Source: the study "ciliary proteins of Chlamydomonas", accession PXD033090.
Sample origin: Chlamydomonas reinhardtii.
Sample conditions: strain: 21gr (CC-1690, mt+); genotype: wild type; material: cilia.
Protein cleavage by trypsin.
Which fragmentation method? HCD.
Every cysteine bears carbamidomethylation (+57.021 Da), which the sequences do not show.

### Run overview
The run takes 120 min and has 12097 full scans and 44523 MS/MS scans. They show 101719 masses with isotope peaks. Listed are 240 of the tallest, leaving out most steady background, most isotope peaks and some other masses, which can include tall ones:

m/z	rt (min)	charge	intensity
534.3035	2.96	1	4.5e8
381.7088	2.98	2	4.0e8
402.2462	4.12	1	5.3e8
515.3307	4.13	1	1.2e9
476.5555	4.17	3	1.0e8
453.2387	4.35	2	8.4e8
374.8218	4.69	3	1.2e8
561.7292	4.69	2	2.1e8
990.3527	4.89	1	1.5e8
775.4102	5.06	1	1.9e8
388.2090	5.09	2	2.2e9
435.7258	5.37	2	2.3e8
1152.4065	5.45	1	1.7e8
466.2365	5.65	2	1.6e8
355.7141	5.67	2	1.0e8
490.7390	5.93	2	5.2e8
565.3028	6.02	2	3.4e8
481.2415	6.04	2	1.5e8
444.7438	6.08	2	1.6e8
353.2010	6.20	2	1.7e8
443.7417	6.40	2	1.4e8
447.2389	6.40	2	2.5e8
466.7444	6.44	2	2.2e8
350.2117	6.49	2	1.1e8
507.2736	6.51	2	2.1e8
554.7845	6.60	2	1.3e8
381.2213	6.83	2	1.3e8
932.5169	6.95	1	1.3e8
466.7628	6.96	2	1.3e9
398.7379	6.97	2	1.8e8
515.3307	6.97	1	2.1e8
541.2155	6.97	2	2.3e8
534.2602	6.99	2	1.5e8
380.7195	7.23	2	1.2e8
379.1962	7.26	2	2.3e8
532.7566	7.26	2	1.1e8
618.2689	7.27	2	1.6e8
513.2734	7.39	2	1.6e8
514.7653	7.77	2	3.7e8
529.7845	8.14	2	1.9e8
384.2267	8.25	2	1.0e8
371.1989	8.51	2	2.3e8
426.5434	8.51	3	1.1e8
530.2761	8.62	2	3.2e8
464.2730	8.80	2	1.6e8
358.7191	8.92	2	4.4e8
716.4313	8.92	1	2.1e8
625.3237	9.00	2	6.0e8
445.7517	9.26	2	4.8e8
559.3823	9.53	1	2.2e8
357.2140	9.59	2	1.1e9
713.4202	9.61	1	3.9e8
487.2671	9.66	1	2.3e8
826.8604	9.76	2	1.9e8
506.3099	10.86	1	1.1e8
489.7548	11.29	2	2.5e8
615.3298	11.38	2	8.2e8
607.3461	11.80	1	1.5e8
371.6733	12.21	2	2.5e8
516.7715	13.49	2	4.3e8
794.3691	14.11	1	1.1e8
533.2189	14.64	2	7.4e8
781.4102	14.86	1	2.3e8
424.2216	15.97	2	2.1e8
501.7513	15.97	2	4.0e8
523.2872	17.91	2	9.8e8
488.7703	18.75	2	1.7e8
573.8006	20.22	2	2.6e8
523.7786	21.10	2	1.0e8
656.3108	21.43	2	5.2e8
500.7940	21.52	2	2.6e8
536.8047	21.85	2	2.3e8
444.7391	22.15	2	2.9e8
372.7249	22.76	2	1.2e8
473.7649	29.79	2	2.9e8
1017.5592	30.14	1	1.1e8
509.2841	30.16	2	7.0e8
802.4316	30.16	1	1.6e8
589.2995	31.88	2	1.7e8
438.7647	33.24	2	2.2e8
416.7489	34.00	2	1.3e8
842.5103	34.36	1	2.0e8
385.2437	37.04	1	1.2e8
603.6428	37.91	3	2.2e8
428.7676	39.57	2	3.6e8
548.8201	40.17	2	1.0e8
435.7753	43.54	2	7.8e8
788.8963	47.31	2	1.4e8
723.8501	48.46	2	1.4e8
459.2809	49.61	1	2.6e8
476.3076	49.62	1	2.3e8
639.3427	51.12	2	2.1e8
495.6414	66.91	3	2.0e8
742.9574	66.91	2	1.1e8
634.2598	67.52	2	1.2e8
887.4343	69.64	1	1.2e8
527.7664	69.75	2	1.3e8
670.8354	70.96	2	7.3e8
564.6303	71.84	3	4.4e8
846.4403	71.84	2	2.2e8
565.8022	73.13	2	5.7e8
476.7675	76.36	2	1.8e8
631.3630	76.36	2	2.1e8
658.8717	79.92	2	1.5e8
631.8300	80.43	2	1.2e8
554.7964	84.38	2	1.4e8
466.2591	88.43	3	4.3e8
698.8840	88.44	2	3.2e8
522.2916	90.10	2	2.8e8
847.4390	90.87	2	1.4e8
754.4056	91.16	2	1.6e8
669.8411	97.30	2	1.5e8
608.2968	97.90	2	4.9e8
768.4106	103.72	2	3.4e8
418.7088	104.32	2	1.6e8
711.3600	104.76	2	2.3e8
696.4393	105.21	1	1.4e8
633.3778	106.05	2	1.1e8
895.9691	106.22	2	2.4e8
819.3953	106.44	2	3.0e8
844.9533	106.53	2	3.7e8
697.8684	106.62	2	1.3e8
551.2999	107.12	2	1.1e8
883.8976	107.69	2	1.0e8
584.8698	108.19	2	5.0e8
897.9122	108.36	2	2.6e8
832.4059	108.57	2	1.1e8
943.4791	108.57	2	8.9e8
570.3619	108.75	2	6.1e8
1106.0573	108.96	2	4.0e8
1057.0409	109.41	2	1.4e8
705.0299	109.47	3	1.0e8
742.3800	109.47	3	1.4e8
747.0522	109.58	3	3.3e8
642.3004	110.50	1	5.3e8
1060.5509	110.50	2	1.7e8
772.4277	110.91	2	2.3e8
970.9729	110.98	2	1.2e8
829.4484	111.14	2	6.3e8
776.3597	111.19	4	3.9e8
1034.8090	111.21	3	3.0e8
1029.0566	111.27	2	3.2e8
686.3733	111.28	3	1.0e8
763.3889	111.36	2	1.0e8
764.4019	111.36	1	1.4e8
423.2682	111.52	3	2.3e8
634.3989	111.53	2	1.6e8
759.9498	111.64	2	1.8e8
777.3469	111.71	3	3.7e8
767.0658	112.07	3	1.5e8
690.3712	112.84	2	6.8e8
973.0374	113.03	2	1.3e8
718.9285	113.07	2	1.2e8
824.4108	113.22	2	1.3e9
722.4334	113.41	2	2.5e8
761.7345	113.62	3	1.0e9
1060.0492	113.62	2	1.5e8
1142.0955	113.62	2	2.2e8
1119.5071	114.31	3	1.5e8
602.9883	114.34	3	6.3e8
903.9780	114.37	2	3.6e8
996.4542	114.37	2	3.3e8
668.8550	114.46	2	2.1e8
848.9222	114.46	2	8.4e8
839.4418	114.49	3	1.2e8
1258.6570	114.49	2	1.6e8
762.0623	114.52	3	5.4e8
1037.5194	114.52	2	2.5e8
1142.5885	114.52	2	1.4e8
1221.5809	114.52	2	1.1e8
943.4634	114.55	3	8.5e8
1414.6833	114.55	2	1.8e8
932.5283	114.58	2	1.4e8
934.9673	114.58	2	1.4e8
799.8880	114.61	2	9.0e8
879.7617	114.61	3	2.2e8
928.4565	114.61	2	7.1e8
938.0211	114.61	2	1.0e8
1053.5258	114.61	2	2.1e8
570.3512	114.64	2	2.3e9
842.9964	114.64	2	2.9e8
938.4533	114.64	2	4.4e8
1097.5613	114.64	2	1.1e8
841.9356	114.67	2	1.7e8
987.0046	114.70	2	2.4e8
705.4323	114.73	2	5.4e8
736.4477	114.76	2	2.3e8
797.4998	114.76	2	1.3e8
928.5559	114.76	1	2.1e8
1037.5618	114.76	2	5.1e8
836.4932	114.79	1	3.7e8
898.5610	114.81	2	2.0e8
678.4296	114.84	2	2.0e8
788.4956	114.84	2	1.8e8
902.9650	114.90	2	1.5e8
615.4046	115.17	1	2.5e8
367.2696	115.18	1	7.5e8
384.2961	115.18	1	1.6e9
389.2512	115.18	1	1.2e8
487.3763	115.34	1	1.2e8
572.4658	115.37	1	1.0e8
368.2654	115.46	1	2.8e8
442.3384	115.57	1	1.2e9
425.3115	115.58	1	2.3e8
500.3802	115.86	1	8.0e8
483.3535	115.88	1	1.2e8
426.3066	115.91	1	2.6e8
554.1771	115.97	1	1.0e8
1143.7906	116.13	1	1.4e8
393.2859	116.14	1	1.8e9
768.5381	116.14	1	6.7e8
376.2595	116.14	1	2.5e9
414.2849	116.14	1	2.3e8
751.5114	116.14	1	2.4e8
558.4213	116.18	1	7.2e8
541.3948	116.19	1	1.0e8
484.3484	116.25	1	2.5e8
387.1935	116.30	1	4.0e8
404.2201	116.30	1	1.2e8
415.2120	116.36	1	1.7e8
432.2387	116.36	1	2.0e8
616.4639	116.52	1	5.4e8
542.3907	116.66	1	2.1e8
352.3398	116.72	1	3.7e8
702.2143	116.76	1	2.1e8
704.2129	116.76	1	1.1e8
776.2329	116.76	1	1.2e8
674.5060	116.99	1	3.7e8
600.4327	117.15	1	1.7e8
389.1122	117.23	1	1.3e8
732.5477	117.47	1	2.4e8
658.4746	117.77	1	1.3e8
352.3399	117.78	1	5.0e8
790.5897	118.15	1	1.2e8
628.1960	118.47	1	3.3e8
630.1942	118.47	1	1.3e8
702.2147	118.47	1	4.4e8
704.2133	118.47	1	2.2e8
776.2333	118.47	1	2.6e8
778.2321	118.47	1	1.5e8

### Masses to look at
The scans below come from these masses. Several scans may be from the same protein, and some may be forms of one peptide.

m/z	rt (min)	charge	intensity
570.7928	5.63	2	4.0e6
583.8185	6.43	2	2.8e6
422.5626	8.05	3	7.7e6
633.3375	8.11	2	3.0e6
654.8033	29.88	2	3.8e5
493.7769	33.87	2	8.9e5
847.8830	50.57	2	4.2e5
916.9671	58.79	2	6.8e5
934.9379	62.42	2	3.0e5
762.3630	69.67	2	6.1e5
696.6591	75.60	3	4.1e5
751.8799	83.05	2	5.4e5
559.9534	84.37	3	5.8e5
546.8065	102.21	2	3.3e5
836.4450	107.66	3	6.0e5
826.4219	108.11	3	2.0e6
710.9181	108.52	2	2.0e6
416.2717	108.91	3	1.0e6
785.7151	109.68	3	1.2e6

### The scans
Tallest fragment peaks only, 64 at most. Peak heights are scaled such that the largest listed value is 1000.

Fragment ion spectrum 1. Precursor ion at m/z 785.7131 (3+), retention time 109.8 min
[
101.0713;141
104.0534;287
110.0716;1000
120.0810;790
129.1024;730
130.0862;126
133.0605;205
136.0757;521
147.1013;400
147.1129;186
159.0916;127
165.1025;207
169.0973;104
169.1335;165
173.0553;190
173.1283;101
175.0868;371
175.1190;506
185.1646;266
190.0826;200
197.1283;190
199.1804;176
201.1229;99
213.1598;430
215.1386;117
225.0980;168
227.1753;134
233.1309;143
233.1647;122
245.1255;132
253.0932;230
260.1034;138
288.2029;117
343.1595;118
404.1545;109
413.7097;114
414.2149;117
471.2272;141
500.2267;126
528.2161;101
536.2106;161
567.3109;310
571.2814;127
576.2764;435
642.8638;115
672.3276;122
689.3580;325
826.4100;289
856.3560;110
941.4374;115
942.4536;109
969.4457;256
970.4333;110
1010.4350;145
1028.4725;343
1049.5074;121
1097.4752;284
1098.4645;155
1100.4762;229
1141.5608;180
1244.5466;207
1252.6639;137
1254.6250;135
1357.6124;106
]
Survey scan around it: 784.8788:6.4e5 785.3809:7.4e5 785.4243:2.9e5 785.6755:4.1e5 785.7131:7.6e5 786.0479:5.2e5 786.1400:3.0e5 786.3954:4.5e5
Ions assigned: {"y1+": 175.1190, "y5+": 576.2764, "y6+": 689.3580, "y7+": 826.4100, "y7++": 413.7097, "y8+": 941.4374, "y8++": 471.2272, "y9+": 1028.4725, "y10+": 1141.5608, "y10++": 571.2814, "y11+": 1254.6250, "b4+": 528.2161, "b7+": 856.3560, "b8+": 969.4457, "b9+": 1100.4762, "y6-NH3+": 672.3276, "a4+": 500.2267, "internal DNL": 343.1595, "immonium Q": 101.0713, "immonium M": 104.0534, "immonium H": 110.0716, "immonium F": 120.0810, "y7++ M+1": 414.2149}
Best hit: FQDHVDNLMLLSDHLASNER via the M+1 peak
Estimated confidence: near certain
Source protein: Serine aminopeptidase S33 domain-containing protein (CHLRE_09g390541v5, A0A2K3DE38)

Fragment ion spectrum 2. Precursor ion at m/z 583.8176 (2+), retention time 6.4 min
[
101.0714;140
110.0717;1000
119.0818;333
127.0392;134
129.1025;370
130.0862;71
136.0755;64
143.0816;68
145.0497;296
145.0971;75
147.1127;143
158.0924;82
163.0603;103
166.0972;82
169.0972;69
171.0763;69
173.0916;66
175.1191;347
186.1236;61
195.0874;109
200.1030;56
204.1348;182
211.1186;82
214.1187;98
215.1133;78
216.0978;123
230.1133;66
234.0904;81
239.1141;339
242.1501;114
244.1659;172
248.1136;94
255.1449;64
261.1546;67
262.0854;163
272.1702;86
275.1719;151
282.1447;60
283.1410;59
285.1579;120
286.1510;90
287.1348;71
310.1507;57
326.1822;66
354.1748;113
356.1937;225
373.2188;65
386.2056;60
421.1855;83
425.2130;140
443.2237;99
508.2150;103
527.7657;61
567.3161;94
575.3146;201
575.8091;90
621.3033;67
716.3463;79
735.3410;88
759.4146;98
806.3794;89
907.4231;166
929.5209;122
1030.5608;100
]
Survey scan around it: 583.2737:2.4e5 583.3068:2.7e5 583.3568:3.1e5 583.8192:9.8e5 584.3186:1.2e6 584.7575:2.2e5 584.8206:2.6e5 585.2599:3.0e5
Ions assigned: {"y1+": 147.1127, "y2+": 204.1348, "y3+": 275.1719, "b2+": 239.1141, "b3+": 310.1507, "y1-H2O+": 129.1025, "y1-NH3+": 130.0862, "y2-H2O+": 186.1236, "y4-NH3+": 386.2056, "a2+": 211.1186, "internal AAA": 214.1187, "internal AVA": 242.1501, "internal AAAA": 285.1579, "immonium Q": 101.0714, "immonium H": 110.0717}
Best hit: HTAVAAAAAQAGK
Estimated confidence: very likely
Source protein: Uncharacterized protein (CHLRE_09g400850v5, A0A2K3DCU6)

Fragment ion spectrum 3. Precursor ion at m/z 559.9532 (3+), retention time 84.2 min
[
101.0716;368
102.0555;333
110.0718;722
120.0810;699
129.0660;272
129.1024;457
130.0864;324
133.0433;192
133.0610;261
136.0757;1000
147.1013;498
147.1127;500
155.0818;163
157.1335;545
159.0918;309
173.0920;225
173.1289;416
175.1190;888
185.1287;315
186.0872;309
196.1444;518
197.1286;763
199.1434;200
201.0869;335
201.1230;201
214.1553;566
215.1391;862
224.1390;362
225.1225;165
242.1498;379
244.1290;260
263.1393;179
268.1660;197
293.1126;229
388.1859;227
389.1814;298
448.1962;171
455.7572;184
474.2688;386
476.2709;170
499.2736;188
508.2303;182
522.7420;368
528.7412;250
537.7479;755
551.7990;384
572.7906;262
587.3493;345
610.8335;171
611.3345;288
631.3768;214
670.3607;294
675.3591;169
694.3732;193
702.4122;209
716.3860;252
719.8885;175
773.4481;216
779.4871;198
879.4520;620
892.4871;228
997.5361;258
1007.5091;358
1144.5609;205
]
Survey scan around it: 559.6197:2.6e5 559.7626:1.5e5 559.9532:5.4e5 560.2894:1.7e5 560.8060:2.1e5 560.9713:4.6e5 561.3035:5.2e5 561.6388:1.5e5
Ions assigned: {"y1+": 175.1190, "y7+": 892.4871, "y8+": 1007.5091, "y9++": 572.7906, "b2+": 185.1287, "b3+": 242.1498, "b3-H2O+": 224.1390, "a2+": 157.1335, "a3+": 214.1553, "immonium Q": 101.0716, "immonium H": 110.0718, "immonium F": 120.0810, "immonium Y": 136.0757}
Best hit: LAGQYHDTDQLLFR via the M+1 peak
Estimated confidence: likely
Source protein: Uncharacterized protein (CHLRE_09g400850v5, A0A2K3DCU6), if the peptide is right

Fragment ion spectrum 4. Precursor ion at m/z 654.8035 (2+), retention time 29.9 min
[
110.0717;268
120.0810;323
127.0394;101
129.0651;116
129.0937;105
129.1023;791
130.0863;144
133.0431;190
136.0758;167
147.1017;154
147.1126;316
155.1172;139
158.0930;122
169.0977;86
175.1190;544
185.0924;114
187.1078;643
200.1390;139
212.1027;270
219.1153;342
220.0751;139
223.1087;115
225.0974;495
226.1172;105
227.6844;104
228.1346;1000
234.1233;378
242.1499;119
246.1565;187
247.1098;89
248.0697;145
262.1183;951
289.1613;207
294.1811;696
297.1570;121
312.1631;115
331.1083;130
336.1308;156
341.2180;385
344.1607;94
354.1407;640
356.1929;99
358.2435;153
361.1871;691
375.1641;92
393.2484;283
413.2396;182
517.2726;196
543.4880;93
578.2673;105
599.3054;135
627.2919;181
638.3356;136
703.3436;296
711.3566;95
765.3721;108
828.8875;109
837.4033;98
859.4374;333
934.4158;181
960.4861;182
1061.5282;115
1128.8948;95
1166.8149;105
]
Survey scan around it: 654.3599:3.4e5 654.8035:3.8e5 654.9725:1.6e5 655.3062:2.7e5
Ions assigned: {"y1+": 175.1190, "y5+": 517.2726, "y6+": 703.3436, "y8+": 859.4374, "y9+": 960.4861, "y10+": 1061.5282, "b2+": 248.0697, "y1-NH3+": 158.0930, "y3-NH3+": 312.1631, "b3-H2O+": 331.1083, "a1+": 133.0431, "a2+": 220.0751}
Best hit: CSTTGVWTSPGR
Estimated confidence: likely
Source protein: Uncharacterized protein (CHLRE_09g400850v5, A0A2K3DCU6), if the peptide is right

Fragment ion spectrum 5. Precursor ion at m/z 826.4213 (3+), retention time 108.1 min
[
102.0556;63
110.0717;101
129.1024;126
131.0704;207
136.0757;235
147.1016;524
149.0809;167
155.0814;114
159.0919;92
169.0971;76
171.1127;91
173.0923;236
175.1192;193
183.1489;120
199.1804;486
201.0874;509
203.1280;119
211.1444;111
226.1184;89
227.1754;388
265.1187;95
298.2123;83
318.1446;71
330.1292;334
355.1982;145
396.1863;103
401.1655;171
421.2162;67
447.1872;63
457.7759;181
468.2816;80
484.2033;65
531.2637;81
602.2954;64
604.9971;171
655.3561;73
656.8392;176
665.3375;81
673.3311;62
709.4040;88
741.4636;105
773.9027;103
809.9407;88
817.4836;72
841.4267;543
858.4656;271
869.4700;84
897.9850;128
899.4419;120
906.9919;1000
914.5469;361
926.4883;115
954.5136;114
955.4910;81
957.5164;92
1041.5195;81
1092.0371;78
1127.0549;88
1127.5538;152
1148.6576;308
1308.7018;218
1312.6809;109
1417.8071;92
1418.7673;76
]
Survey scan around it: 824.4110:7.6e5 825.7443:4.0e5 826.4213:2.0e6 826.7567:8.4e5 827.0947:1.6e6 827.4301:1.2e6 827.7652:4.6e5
Ions assigned: {"y1+": 175.1192, "y8+": 914.5469, "y8++": 457.7759, "y10+": 1148.6576, "y13+": 1417.8071, "y13++": 709.4040, "y16++": 809.9407, "y17++": 858.4656, "y18++": 906.9919, "y19++": 957.5164, "b2+": 201.0874, "b3+": 330.1292, "b4+": 401.1655, "y18-H2O++": 897.9850, "a2+": 173.0923, "internal PG": 155.0814, "internal PA": 169.0971, "internal VA": 171.1127, "internal YT": 265.1187, "internal PPGGS": 396.1863, "immonium E": 102.0556, "immonium H": 110.0717, "immonium Y": 136.0757}
Best hit: AEEAYTPPGGSPATPHPPVYVALR
Estimated confidence: near certain
Source protein: Uncharacterized protein (CHLRE_09g400850v5, A0A2K3DCU6)

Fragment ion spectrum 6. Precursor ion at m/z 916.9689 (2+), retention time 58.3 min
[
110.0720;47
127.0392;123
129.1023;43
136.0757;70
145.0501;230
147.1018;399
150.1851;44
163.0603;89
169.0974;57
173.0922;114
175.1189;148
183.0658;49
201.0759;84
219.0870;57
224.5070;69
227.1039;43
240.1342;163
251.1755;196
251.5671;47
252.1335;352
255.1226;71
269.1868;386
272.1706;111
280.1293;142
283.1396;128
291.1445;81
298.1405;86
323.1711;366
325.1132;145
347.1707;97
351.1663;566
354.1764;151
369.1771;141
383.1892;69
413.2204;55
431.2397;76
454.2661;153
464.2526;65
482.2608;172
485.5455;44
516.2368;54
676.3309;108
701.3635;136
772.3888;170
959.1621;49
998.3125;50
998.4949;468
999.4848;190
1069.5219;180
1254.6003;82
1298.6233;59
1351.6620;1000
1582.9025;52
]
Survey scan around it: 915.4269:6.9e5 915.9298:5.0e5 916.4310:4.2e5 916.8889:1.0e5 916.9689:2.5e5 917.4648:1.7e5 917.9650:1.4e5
Ions assigned: {"y1+": 175.1189, "y6+": 701.3635, "y7+": 772.3888, "y9+": 998.4949, "y10+": 1069.5219, "y12+": 1254.6003, "y13+": 1351.6620, "y13++": 676.3309, "b2+": 227.1039, "b3+": 298.1405, "b4+": 369.1771, "b5+": 482.2608, "y4-NH3+": 516.2368, "b3-H2O+": 280.1293, "b4-H2O+": 351.1663, "b5-H2O+": 464.2526, "a5+": 454.2661, "internal PA": 169.0974, "internal PAA": 240.1342, "internal PGQ": 283.1396, "internal PGQA": 354.1764}
Best hit: EPAALPGQAPEAPAETQR
Estimated confidence: very likely
Source protein: Protein kinase domain-containing protein (CHLRE_01g002550v5, A0A2K3E4T2)

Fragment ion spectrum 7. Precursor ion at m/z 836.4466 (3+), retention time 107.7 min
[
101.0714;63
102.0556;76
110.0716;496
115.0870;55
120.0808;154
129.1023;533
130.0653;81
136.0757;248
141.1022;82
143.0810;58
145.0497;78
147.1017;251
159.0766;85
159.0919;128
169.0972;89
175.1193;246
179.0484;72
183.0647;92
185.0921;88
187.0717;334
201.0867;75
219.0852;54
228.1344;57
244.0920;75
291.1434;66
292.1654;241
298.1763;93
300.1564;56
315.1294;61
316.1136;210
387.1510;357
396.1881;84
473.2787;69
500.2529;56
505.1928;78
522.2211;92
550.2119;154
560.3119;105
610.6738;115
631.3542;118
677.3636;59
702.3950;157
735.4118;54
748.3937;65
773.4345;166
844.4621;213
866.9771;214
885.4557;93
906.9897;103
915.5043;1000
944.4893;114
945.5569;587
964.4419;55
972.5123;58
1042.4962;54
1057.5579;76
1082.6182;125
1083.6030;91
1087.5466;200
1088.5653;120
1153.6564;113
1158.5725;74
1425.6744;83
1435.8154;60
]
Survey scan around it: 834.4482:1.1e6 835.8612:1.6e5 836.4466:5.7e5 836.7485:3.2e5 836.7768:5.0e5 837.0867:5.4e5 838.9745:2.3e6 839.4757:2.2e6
Ions assigned: {"y1+": 175.1193, "y6+": 735.4118, "y8+": 945.5569, "y8++": 473.2787, "y9+": 1082.6182, "y10+": 1153.6564, "y17++": 866.9771, "y18++": 915.5043, "b2+": 187.0717, "b3+": 316.1136, "b4+": 387.1510, "b5+": 550.2119, "y18-NH3++": 906.9897, "b23-NH3++": 1158.5725, "a2+": 159.0766, "a5+": 522.2211, "internal PA-CO": 141.1022, "internal PA": 169.0972, "internal SP": 185.0921, "internal EA": 201.0867, "internal VQ": 228.1344, "internal YK": 292.1654, "internal PPGGS": 396.1881, "immonium Q": 101.0714, "immonium E": 102.0556, "immonium H": 110.0716, "immonium F": 120.0808, "immonium Y": 136.0757}
Best hit: GEEAYKPPGGSPAIAHPLVQVSFR
Estimated confidence: very likely
Source protein: Uncharacterized protein (CHLRE_09g400850v5, A0A2K3DCU6)

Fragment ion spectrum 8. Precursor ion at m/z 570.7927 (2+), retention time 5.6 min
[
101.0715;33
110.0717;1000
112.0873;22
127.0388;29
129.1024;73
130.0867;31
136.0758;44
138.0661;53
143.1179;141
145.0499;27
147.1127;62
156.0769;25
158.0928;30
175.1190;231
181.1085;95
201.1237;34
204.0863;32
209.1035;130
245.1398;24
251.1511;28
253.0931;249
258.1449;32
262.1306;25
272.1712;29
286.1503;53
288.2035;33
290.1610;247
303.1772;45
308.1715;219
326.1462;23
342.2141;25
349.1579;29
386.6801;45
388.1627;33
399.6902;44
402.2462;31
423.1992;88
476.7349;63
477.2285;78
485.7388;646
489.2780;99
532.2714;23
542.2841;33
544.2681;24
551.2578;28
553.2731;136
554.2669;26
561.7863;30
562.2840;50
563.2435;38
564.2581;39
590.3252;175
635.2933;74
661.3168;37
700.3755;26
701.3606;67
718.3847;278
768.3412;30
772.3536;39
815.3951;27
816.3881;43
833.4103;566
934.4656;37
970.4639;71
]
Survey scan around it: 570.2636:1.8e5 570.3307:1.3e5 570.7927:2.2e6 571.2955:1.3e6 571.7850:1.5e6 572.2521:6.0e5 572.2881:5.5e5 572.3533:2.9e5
Ions assigned: {"y1+": 175.1190, "y2+": 303.1772, "y3+": 402.2462, "y4+": 489.2780, "y5+": 590.3252, "y6+": 718.3847, "y7+": 833.4103, "y8+": 970.4639, "y8++": 485.7388, "y9++": 542.2841, "b3+": 308.1715, "b4+": 423.1992, "b5+": 551.2578, "y1-NH3+": 158.0928, "y2-NH3+": 286.1503, "y6-H2O+": 700.3755, "y6-NH3+": 701.3606, "y7-H2O+": 815.3951, "y7-NH3+": 816.3881, "y8-H2O++": 476.7349, "y8-NH3++": 477.2285, "b3-H2O+": 290.1610, "a2+": 143.1179, "prec-H2O++": 561.7863, "prec-NH3++": 562.2840, "internal LH": 251.1511, "internal HD": 253.0931, "immonium Q": 101.0715, "immonium H": 110.0717, "immonium R-NH3": 112.0873}
Best hit: GLHDQTSVQR
Estimated confidence: near certain
Source protein: Protein kinase domain-containing protein (CHLRE_01g002550v5, A0A2K3E4T2)

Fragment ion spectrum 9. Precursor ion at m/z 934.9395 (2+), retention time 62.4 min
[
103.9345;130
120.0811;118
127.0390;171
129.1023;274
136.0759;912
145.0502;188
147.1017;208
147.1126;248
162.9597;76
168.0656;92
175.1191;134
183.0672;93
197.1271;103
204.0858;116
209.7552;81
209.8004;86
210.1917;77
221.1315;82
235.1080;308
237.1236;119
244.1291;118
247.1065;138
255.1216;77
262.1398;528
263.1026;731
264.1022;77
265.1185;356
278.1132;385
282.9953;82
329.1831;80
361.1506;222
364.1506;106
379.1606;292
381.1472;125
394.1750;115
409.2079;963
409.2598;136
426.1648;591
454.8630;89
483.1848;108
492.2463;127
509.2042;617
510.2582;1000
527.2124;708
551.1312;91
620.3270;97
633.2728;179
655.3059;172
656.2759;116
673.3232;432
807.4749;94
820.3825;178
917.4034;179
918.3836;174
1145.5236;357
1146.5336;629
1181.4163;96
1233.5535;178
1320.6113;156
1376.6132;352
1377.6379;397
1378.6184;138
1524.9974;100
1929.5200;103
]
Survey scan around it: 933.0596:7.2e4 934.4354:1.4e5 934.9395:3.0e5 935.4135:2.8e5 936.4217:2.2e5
Ions assigned: {"y1+": 175.1191, "y6+": 633.2728, "y11+": 1145.5236, "y14+": 1376.6132, "b2+": 278.1132, "b3+": 379.1606, "b4+": 492.2463, "b8+": 820.3825, "y9-H2O+": 917.4034, "y9-NH3+": 918.3836, "b3-H2O+": 361.1506, "internal NTI": 329.1831, "immonium Y": 136.0759, "y11+ M+1": 1146.5336}
Best hit: YNTIGSSPLTSNPCGSGR via the M+1 peak
Estimated confidence: very likely
Source protein: Uncharacterized protein (CHLRE_09g400850v5, A0A2K3DCU6)

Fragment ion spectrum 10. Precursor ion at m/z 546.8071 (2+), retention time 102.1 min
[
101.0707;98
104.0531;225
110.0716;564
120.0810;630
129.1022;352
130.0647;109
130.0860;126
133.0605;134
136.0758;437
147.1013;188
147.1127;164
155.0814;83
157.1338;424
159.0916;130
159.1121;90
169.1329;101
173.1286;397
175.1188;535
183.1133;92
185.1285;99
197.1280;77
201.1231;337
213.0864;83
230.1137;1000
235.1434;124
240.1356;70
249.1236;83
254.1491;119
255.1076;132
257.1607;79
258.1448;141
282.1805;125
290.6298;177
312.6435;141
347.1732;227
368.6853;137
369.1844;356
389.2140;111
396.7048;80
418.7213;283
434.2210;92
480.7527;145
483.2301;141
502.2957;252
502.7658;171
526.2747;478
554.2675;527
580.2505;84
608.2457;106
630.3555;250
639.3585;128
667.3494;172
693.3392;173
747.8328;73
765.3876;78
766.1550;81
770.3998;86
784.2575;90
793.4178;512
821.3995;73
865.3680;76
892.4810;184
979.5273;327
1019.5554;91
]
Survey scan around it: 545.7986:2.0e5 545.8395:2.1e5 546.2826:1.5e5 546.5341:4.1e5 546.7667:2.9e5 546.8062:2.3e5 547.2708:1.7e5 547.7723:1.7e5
Ions assigned: {"y1+": 175.1188, "y3+": 389.2140, "y4+": 502.2957, "y5+": 630.3555, "y6+": 793.4178, "y7+": 892.4810, "y8+": 979.5273, "b2+": 201.1231, "b2-H2O+": 183.1133, "b3-H2O+": 282.1805, "a2+": 173.1286, "immonium Q": 101.0707, "immonium Y": 136.0758}
Best hit: ISVYQLVDR
Estimated confidence: near certain
Source protein: Uncharacterized protein (CHLRE_09g400850v5, A0A2K3DCU6)

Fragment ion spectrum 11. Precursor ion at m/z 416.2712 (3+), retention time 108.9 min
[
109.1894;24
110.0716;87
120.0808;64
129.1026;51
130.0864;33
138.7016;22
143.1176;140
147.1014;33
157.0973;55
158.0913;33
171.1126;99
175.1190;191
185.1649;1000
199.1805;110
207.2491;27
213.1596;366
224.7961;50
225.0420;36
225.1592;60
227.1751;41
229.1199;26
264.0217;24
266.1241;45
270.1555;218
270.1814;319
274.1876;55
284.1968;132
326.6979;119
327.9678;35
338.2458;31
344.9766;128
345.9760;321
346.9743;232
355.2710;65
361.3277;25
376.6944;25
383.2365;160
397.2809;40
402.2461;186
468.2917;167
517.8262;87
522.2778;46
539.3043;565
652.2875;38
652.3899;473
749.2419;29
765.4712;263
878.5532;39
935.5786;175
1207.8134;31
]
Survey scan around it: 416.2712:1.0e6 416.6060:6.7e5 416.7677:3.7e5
Ions assigned: {"y1+": 175.1190, "y2+": 274.1876, "y3+": 402.2461, "y4+": 539.3043, "y4++": 270.1555, "y5+": 652.3899, "y5++": 326.6979, "y6+": 765.4712, "y6++": 383.2365, "y7+": 878.5532, "y8+": 935.5786, "y8++": 468.2917, "y9++": 517.8262, "b2+": 213.1596, "y1-NH3+": 158.0913, "y4-NH3+": 522.2778, "a2+": 185.1649, "internal VG-CO": 129.1026, "internal GL-CO": 143.1176, "internal VG": 157.0973, "internal GL": 171.1126, "internal LL-CO": 199.1805, "internal LL": 227.1751, "internal HQ": 266.1241, "internal LVG": 270.1814, "internal GLL": 284.1968, "internal GLLL": 397.2809, "immonium H": 110.0716}
Best hit: VLVGLLLHQVR
Estimated confidence: near certain
Source protein: Uncharacterized protein (CHLRE_09g400850v5, A0A2K3DCU6)

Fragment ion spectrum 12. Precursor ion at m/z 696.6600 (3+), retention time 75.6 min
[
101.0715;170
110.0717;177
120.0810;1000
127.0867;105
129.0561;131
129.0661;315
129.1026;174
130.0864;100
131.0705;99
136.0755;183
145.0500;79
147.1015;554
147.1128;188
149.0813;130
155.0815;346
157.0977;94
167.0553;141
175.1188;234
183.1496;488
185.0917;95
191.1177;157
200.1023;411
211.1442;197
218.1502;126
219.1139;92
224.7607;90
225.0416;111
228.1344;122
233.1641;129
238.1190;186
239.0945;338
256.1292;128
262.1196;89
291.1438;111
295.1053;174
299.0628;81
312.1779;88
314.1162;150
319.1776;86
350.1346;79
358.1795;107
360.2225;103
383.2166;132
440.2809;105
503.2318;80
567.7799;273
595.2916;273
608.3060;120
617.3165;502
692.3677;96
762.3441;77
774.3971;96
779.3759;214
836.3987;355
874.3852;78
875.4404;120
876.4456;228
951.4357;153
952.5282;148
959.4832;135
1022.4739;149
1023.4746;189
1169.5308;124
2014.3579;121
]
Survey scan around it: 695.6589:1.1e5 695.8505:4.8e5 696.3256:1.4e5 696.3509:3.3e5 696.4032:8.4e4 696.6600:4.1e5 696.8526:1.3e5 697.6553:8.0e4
Ions assigned: {"y1+": 175.1188, "y2+": 312.1779, "y3+": 383.2166, "y5+": 595.2916, "y7+": 779.3759, "y8+": 836.3987, "y9+": 951.4357, "y10+": 1022.4739, "y11+": 1169.5308, "b2+": 129.0661, "b3+": 200.1023, "y7-NH3+": 762.3441, "a2+": 101.0715, "internal TGP-H2O": 238.1190, "internal TGP": 256.1292, "immonium H": 110.0717, "immonium F": 120.0810, "y10+ M+1": 1023.4746}
Best hit: GAAFTGPTSEFAN[Deamidated]GPSPDAHR
Estimated confidence: very likely
Source protein: Uncharacterized protein (CHLRE_09g400850v5, A0A2K3DCU6)

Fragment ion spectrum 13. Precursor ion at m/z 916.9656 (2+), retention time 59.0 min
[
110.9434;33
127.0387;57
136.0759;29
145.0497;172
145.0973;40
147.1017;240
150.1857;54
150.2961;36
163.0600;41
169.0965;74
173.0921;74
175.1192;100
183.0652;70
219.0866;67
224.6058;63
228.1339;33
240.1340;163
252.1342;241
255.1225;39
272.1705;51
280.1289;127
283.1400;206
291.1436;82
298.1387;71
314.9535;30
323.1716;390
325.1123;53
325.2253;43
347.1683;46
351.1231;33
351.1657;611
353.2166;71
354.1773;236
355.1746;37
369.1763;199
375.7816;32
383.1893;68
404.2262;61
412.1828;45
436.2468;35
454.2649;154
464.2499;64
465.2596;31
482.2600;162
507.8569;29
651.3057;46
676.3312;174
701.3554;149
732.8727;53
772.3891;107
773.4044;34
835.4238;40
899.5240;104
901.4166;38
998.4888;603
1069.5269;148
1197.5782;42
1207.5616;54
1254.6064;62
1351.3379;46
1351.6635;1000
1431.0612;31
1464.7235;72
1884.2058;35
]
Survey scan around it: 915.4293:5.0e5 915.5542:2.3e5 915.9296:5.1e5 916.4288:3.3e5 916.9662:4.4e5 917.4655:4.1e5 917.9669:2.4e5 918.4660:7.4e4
The same precursor as scan 6. Recurring here: that scan's y1+, y6+, y7+, y9+, y10+, y12+, y13+ and y13++.
Ions assigned: {"y1+": 175.1192, "y3+": 404.2262, "y6+": 701.3554, "y7+": 772.3891, "y9+": 998.4888, "y10+": 1069.5269, "y11+": 1197.5782, "y12+": 1254.6064, "y13+": 1351.6635, "y13++": 676.3312, "y14+": 1464.7235, "y14++": 732.8727, "b3+": 298.1387, "b4+": 369.1763, "b5+": 482.2600, "b9+": 835.4238, "b3-H2O+": 280.1289, "b4-H2O+": 351.1657, "b5-H2O+": 464.2499, "a5+": 454.2649, "internal PA": 169.0965, "internal PAA": 240.1340, "internal PGQ": 283.1400, "internal PAAL": 353.2166, "internal PGQA": 354.1773}
Best hit: EPAALPGQAPEAPAETQR
Estimated confidence: near certain
Source protein: Protein kinase domain-containing protein (CHLRE_01g002550v5, A0A2K3E4T2)

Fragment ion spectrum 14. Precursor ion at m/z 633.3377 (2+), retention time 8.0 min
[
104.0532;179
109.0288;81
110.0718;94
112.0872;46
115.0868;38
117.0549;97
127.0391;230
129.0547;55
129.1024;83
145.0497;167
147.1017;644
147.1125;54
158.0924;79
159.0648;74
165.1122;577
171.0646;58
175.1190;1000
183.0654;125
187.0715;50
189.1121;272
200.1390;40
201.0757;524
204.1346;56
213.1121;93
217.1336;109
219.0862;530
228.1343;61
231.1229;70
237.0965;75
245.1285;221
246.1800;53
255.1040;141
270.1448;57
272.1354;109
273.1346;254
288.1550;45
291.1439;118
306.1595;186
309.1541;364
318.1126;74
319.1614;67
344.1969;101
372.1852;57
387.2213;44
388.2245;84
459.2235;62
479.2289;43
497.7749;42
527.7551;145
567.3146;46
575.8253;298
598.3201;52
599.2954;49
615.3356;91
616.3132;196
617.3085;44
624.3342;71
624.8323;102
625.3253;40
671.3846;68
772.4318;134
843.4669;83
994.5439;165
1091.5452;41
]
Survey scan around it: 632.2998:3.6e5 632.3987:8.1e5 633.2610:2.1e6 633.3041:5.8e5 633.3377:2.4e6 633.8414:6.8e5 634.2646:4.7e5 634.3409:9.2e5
Ions assigned: {"y1+": 175.1190, "y10+": 994.5439, "y10++": 497.7749, "y11++": 575.8253, "b2+": 272.1354, "y1-NH3+": 158.0924, "y11-NH3++": 567.3146, "prec-H2O++": 624.3342, "internal PTA": 270.1448, "immonium H": 110.0718, "immonium R-NH3": 112.0872, "prec-H2O++ M+1": 624.8323}
Best hit: DRPTATAALGHR
Estimated confidence: very likely
Source protein: Protein kinase domain-containing protein (CHLRE_01g002550v5, A0A2K3E4T2)

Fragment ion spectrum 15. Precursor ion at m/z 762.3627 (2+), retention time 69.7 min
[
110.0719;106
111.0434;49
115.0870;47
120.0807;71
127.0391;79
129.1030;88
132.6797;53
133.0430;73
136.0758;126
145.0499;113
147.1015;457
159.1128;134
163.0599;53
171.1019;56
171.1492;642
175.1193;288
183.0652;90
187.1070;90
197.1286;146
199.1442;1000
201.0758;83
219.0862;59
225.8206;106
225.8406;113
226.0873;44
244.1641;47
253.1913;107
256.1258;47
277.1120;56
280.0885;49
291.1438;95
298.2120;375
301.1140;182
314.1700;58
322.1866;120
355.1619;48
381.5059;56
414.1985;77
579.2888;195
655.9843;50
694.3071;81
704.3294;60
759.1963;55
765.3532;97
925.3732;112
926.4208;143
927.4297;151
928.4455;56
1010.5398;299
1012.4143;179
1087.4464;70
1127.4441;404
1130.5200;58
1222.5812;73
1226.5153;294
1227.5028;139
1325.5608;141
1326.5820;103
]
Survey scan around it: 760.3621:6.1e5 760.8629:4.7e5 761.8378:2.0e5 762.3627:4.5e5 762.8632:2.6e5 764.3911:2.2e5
Ions assigned: {"y1+": 175.1193, "y2+": 322.1866, "y5+": 579.2888, "y6+": 694.3071, "y7+": 765.3532, "y8+": 925.3732, "y9+": 1012.4143, "y10+": 1127.4441, "y11+": 1226.5153, "b2+": 199.1442, "b3+": 298.2120, "b9-H2O+": 927.4297, "a2+": 171.1492, "internal VVD": 314.1700, "immonium F": 120.0807, "immonium C(cam)": 133.0430}
Best hit: VVVVDSCADAGEFR
Estimated confidence: near certain
Source protein: Uncharacterized protein (CHLRE_09g400850v5, A0A2K3DCU6)

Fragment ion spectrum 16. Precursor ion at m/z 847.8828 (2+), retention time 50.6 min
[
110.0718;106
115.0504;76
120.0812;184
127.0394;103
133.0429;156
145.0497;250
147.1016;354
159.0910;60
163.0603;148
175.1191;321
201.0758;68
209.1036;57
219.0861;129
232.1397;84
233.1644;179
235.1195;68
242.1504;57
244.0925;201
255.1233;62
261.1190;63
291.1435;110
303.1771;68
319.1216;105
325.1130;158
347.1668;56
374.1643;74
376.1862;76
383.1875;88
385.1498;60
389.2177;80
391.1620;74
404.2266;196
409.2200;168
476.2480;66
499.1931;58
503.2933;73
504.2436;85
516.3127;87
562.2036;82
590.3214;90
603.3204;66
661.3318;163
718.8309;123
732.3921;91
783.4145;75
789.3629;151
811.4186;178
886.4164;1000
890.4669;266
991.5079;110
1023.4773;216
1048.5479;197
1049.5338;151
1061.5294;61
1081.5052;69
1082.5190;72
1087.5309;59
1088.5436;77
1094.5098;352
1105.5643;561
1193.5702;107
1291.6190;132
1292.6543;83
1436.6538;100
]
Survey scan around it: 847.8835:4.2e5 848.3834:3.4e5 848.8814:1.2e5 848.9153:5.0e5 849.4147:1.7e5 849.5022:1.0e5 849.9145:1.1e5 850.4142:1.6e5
Ions assigned: {"y1+": 175.1191, "y2+": 232.1397, "y3+": 303.1771, "y4+": 404.2266, "y5+": 503.2933, "y6+": 590.3214, "y8+": 732.3921, "y10+": 890.4669, "y11+": 991.5079, "y12+": 1048.5479, "y13+": 1105.5643, "y14+": 1291.6190, "b2+": 115.0504, "b3+": 244.0925, "y13-H2O+": 1087.5309, "y13-NH3+": 1088.5436, "immonium C(cam)": 133.0429, "immonium W": 159.0910}
Best hit: GGECWGGTGTAASVTAGR
Estimated confidence: near certain
Source protein: Uncharacterized protein (CHLRE_09g400850v5, A0A2K3DCU6)

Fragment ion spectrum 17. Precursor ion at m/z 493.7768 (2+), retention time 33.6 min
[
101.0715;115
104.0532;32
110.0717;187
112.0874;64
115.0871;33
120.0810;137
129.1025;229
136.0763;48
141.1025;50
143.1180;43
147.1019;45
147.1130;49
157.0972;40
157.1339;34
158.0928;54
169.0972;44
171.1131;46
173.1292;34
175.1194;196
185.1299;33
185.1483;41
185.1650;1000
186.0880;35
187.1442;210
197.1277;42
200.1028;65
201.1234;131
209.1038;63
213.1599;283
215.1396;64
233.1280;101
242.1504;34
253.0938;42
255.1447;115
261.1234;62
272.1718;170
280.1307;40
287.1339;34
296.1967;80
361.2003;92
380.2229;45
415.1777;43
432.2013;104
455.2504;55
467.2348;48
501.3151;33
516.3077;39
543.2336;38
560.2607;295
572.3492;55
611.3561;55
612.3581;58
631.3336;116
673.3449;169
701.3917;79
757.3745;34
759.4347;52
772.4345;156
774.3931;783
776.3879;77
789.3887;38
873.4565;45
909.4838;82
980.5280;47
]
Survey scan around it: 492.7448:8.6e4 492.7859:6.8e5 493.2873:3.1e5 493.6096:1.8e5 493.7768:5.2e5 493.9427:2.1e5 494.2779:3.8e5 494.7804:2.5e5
Ions assigned: {"y1+": 175.1194, "y2+": 272.1718, "y3+": 432.2013, "y4+": 560.2607, "y5+": 673.3449, "y6+": 774.3931, "y7+": 873.4565, "b2+": 213.1599, "y1-NH3+": 158.0928, "y2-NH3+": 255.1447, "y3-NH3+": 415.1777, "y4-NH3+": 543.2336, "b3-H2O+": 296.1967, "a2+": 185.1650, "internal VT-CO": 173.1292, "internal TL-CO": 187.1442, "internal TL-H2O": 197.1277, "internal VT": 201.1234, "internal TL": 215.1396, "internal LQ": 242.1504, "immonium Q": 101.0715, "immonium R-NH3": 112.0874}
Best hit: LVTLQCPR
Estimated confidence: near certain
Source protein: Uncharacterized protein (CHLRE_09g400850v5, A0A2K3DCU6)
Apparently also in the isolation window: VLGTQAHAEAAAIAR/3 at m/z 493.61, with y5+ 501.3151, y6+ 572.3492, y7+ 701.3917, y8+ 772.4345, y9+ 909.4838, y10+ 980.5280

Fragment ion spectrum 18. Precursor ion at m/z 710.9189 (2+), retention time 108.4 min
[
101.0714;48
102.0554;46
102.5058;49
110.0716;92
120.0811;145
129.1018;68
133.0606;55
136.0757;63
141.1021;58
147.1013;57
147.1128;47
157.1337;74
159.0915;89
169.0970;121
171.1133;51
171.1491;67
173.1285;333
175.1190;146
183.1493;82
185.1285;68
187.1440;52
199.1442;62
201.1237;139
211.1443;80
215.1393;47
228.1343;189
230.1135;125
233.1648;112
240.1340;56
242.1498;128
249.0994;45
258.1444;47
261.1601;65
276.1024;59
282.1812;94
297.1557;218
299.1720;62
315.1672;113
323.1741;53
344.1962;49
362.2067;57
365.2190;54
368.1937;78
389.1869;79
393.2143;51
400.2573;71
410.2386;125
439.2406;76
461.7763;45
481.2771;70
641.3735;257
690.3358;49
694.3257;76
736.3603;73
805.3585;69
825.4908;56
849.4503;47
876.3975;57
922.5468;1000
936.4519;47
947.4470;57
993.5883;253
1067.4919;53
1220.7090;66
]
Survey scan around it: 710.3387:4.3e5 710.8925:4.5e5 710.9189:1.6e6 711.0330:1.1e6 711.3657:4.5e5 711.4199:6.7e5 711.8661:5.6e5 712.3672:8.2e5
Ions assigned: {"y1+": 175.1190, "y5+": 641.3735, "y7+": 825.4908, "y8+": 922.5468, "y8++": 461.7763, "y9+": 993.5883, "y12+": 1220.7090, "b2+": 201.1237, "b3+": 258.1444, "b4+": 315.1672, "b3-H2O+": 240.1340, "b4-H2O+": 297.1557, "b5-H2O+": 410.2386, "b6-H2O+": 481.2771, "a2+": 173.1285, "internal AP-CO": 141.1021, "internal LA-CO": 157.1337, "internal AP": 169.0970, "internal IG": 171.1133, "internal PL-CO": 183.1493, "internal LA": 185.1285, "internal PL": 211.1443, "internal IGG": 228.1343, "internal IQ": 242.1498, "internal LAP": 282.1812, "internal GGLA": 299.1720, "immonium Q": 101.0714}
Best hit: SIGGLAPLAPIQQR
Estimated confidence: near certain
Source protein: Serine aminopeptidase S33 domain-containing protein (CHLRE_09g390541v5, A0A2K3DE38)

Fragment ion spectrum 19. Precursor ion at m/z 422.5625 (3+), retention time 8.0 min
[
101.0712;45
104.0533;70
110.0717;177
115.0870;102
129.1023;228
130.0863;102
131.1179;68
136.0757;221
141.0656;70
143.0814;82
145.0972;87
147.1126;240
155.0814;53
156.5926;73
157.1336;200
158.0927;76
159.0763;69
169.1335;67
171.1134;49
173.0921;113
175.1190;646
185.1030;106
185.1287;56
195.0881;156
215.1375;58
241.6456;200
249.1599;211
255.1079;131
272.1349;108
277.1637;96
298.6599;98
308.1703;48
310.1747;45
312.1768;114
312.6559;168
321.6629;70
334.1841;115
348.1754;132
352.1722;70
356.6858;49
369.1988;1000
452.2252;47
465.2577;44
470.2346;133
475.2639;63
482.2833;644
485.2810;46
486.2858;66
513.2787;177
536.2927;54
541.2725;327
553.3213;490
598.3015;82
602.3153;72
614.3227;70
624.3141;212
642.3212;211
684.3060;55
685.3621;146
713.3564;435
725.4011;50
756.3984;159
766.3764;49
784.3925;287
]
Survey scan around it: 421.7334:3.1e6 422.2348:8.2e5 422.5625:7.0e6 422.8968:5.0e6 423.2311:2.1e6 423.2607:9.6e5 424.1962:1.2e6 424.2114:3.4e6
Ions assigned: {"y1+": 175.1190, "y2+": 312.1768, "y2++": 156.5926, "y3+": 369.1988, "y3++": 185.1030, "y4+": 482.2833, "y4++": 241.6456, "y5+": 553.3213, "y5++": 277.1637, "y7+": 725.4011, "b2+": 272.1349, "b4+": 470.2346, "b5+": 541.2725, "b6+": 642.3212, "b6++": 321.6629, "b7+": 713.3564, "b8+": 784.3925, "y1-NH3+": 158.0927, "y3-NH3+": 352.1722, "y4-NH3+": 465.2577, "y5-NH3+": 536.2927, "b2-NH3+": 255.1079, "b4-H2O+": 452.2252, "b6-H2O+": 624.3141, "b6-H2O++": 312.6559, "b7-H2O++": 348.1754, "b8-H2O+": 766.3764, "a5+": 513.2787, "a6+": 614.3227, "a7+": 685.3621, "a8+": 756.3984, "internal AA-CO": 115.0870, "internal AA": 143.0814, "internal TA-CO": 145.0972, "internal TA-H2O": 155.0814, "internal AL-CO": 157.1336, "internal LG": 171.1134, "internal TA": 173.0921, "internal AL": 185.1287, "internal GH": 195.0881, "internal LGH": 308.1703, "immonium H": 110.0717}
Best hit: DRPTATAALGHR
Estimated confidence: near certain
Source protein: Protein kinase domain-containing protein (CHLRE_01g002550v5, A0A2K3E4T2)

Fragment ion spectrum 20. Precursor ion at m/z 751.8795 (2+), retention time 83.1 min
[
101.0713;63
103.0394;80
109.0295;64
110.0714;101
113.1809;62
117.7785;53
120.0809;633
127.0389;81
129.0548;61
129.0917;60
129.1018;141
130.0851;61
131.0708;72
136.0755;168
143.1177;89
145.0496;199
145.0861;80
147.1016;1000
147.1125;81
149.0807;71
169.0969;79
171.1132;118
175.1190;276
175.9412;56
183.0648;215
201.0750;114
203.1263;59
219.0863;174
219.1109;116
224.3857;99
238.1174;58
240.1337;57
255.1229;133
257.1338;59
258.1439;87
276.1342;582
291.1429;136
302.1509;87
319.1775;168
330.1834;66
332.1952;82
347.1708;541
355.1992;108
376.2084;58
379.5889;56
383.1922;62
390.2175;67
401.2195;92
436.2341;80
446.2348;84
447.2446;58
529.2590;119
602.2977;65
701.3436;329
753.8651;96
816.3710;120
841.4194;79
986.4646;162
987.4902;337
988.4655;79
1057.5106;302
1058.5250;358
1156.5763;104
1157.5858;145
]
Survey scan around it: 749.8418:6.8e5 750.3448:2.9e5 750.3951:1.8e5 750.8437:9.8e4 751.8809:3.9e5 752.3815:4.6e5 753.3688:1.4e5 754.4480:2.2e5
Ions assigned: {"y1+": 175.1190, "y4+": 436.2341, "y6+": 701.3436, "y7+": 816.3710, "y9+": 986.4646, "y10+": 1057.5106, "y10++": 529.2590, "y11+": 1156.5763, "b3+": 276.1342, "b4+": 347.1708, "b5+": 446.2348, "a2+": 101.0713, "immonium H": 110.0714, "immonium F": 120.0809, "y11+ M+1": 1157.5858}
Best hit: AGFAVAGIDHQGFGR
Estimated confidence: near certain
Source protein: Serine aminopeptidase S33 domain-containing protein (CHLRE_09g390541v5, A0A2K3DE38)

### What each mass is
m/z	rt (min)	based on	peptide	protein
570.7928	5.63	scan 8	GLHDQTSVQR	Protein kinase domain-containing protein (A0A2K3E4T2)
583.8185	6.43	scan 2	HTAVAAAAAQAGK	Uncharacterized protein (A0A2K3DCU6)
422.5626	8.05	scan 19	DRPTATAALGHR	Protein kinase domain-containing protein (A0A2K3E4T2)
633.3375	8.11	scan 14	DRPTATAALGHR	Protein kinase domain-containing protein (A0A2K3E4T2)
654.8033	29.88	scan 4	CSTTGVWTSPGR (uncertain)	Uncharacterized protein (A0A2K3DCU6), if the peptide is right
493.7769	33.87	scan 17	LVTLQCPR	Uncharacterized protein (A0A2K3DCU6)
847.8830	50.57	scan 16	GGECWGGTGTAASVTAGR	Uncharacterized protein (A0A2K3DCU6)
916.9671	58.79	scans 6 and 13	EPAALPGQAPEAPAETQR	Protein kinase domain-containing protein (A0A2K3E4T2)
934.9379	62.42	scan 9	YNTIGSSPLTSNPCGSGR via the M+1 peak	Uncharacterized protein (A0A2K3DCU6)
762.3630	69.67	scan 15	VVVVDSCADAGEFR	Uncharacterized protein (A0A2K3DCU6)
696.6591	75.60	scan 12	GAAFTGPTSEFAN[Deamidated]GPSPDAHR	Uncharacterized protein (A0A2K3DCU6)
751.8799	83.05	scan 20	AGFAVAGIDHQGFGR	Serine aminopeptidase S33 domain-containing protein (A0A2K3DE38)
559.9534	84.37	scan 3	LAGQYHDTDQLLFR via the M+1 peak (uncertain)	Uncharacterized protein (A0A2K3DCU6), if the peptide is right
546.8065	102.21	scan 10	ISVYQLVDR	Uncharacterized protein (A0A2K3DCU6)
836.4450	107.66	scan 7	GEEAYKPPGGSPAIAHPLVQVSFR	Uncharacterized protein (A0A2K3DCU6)
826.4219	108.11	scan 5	AEEAYTPPGGSPATPHPPVYVALR	Uncharacterized protein (A0A2K3DCU6)
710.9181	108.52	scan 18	SIGGLAPLAPIQQR	Serine aminopeptidase S33 domain-containing protein (A0A2K3DE38)
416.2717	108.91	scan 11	VLVGLLLHQVR	Uncharacterized protein (A0A2K3DCU6)
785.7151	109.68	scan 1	FQDHVDNLMLLSDHLASNER via the M+1 peak	Serine aminopeptidase S33 domain-containing protein (A0A2K3DE38)

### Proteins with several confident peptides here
- Scans 1, 18 and 20: 3 peptides of Serine aminopeptidase S33 domain-containing protein (CHLRE_09g390541v5, A0A2K3DE38). These scans cover residues 99-113, 124-143 and 574-587 of its 636 residues.
- Scans 2, 5, 7, 9, 10, 11, 12, 15, 16 and 17: 10 peptides of Uncharacterized protein (CHLRE_09g400850v5, A0A2K3DCU6). These scans cover residues 505-513, 1159-1176, 1450-1467, 2668-2675, 3621-3641, 3938-3961, 4585-4608, 5737-5750, 7349-7359 and 7604-7616 of its 8145 residues. Scans 3 and 4 may belong here too.
- Scans 6, 8, 13, 14 and 19: 3 peptides of Protein kinase domain-containing protein (CHLRE_01g002550v5, A0A2K3E4T2). These scans cover residues 7-24, 51-60 and 341-352 of its 393 residues.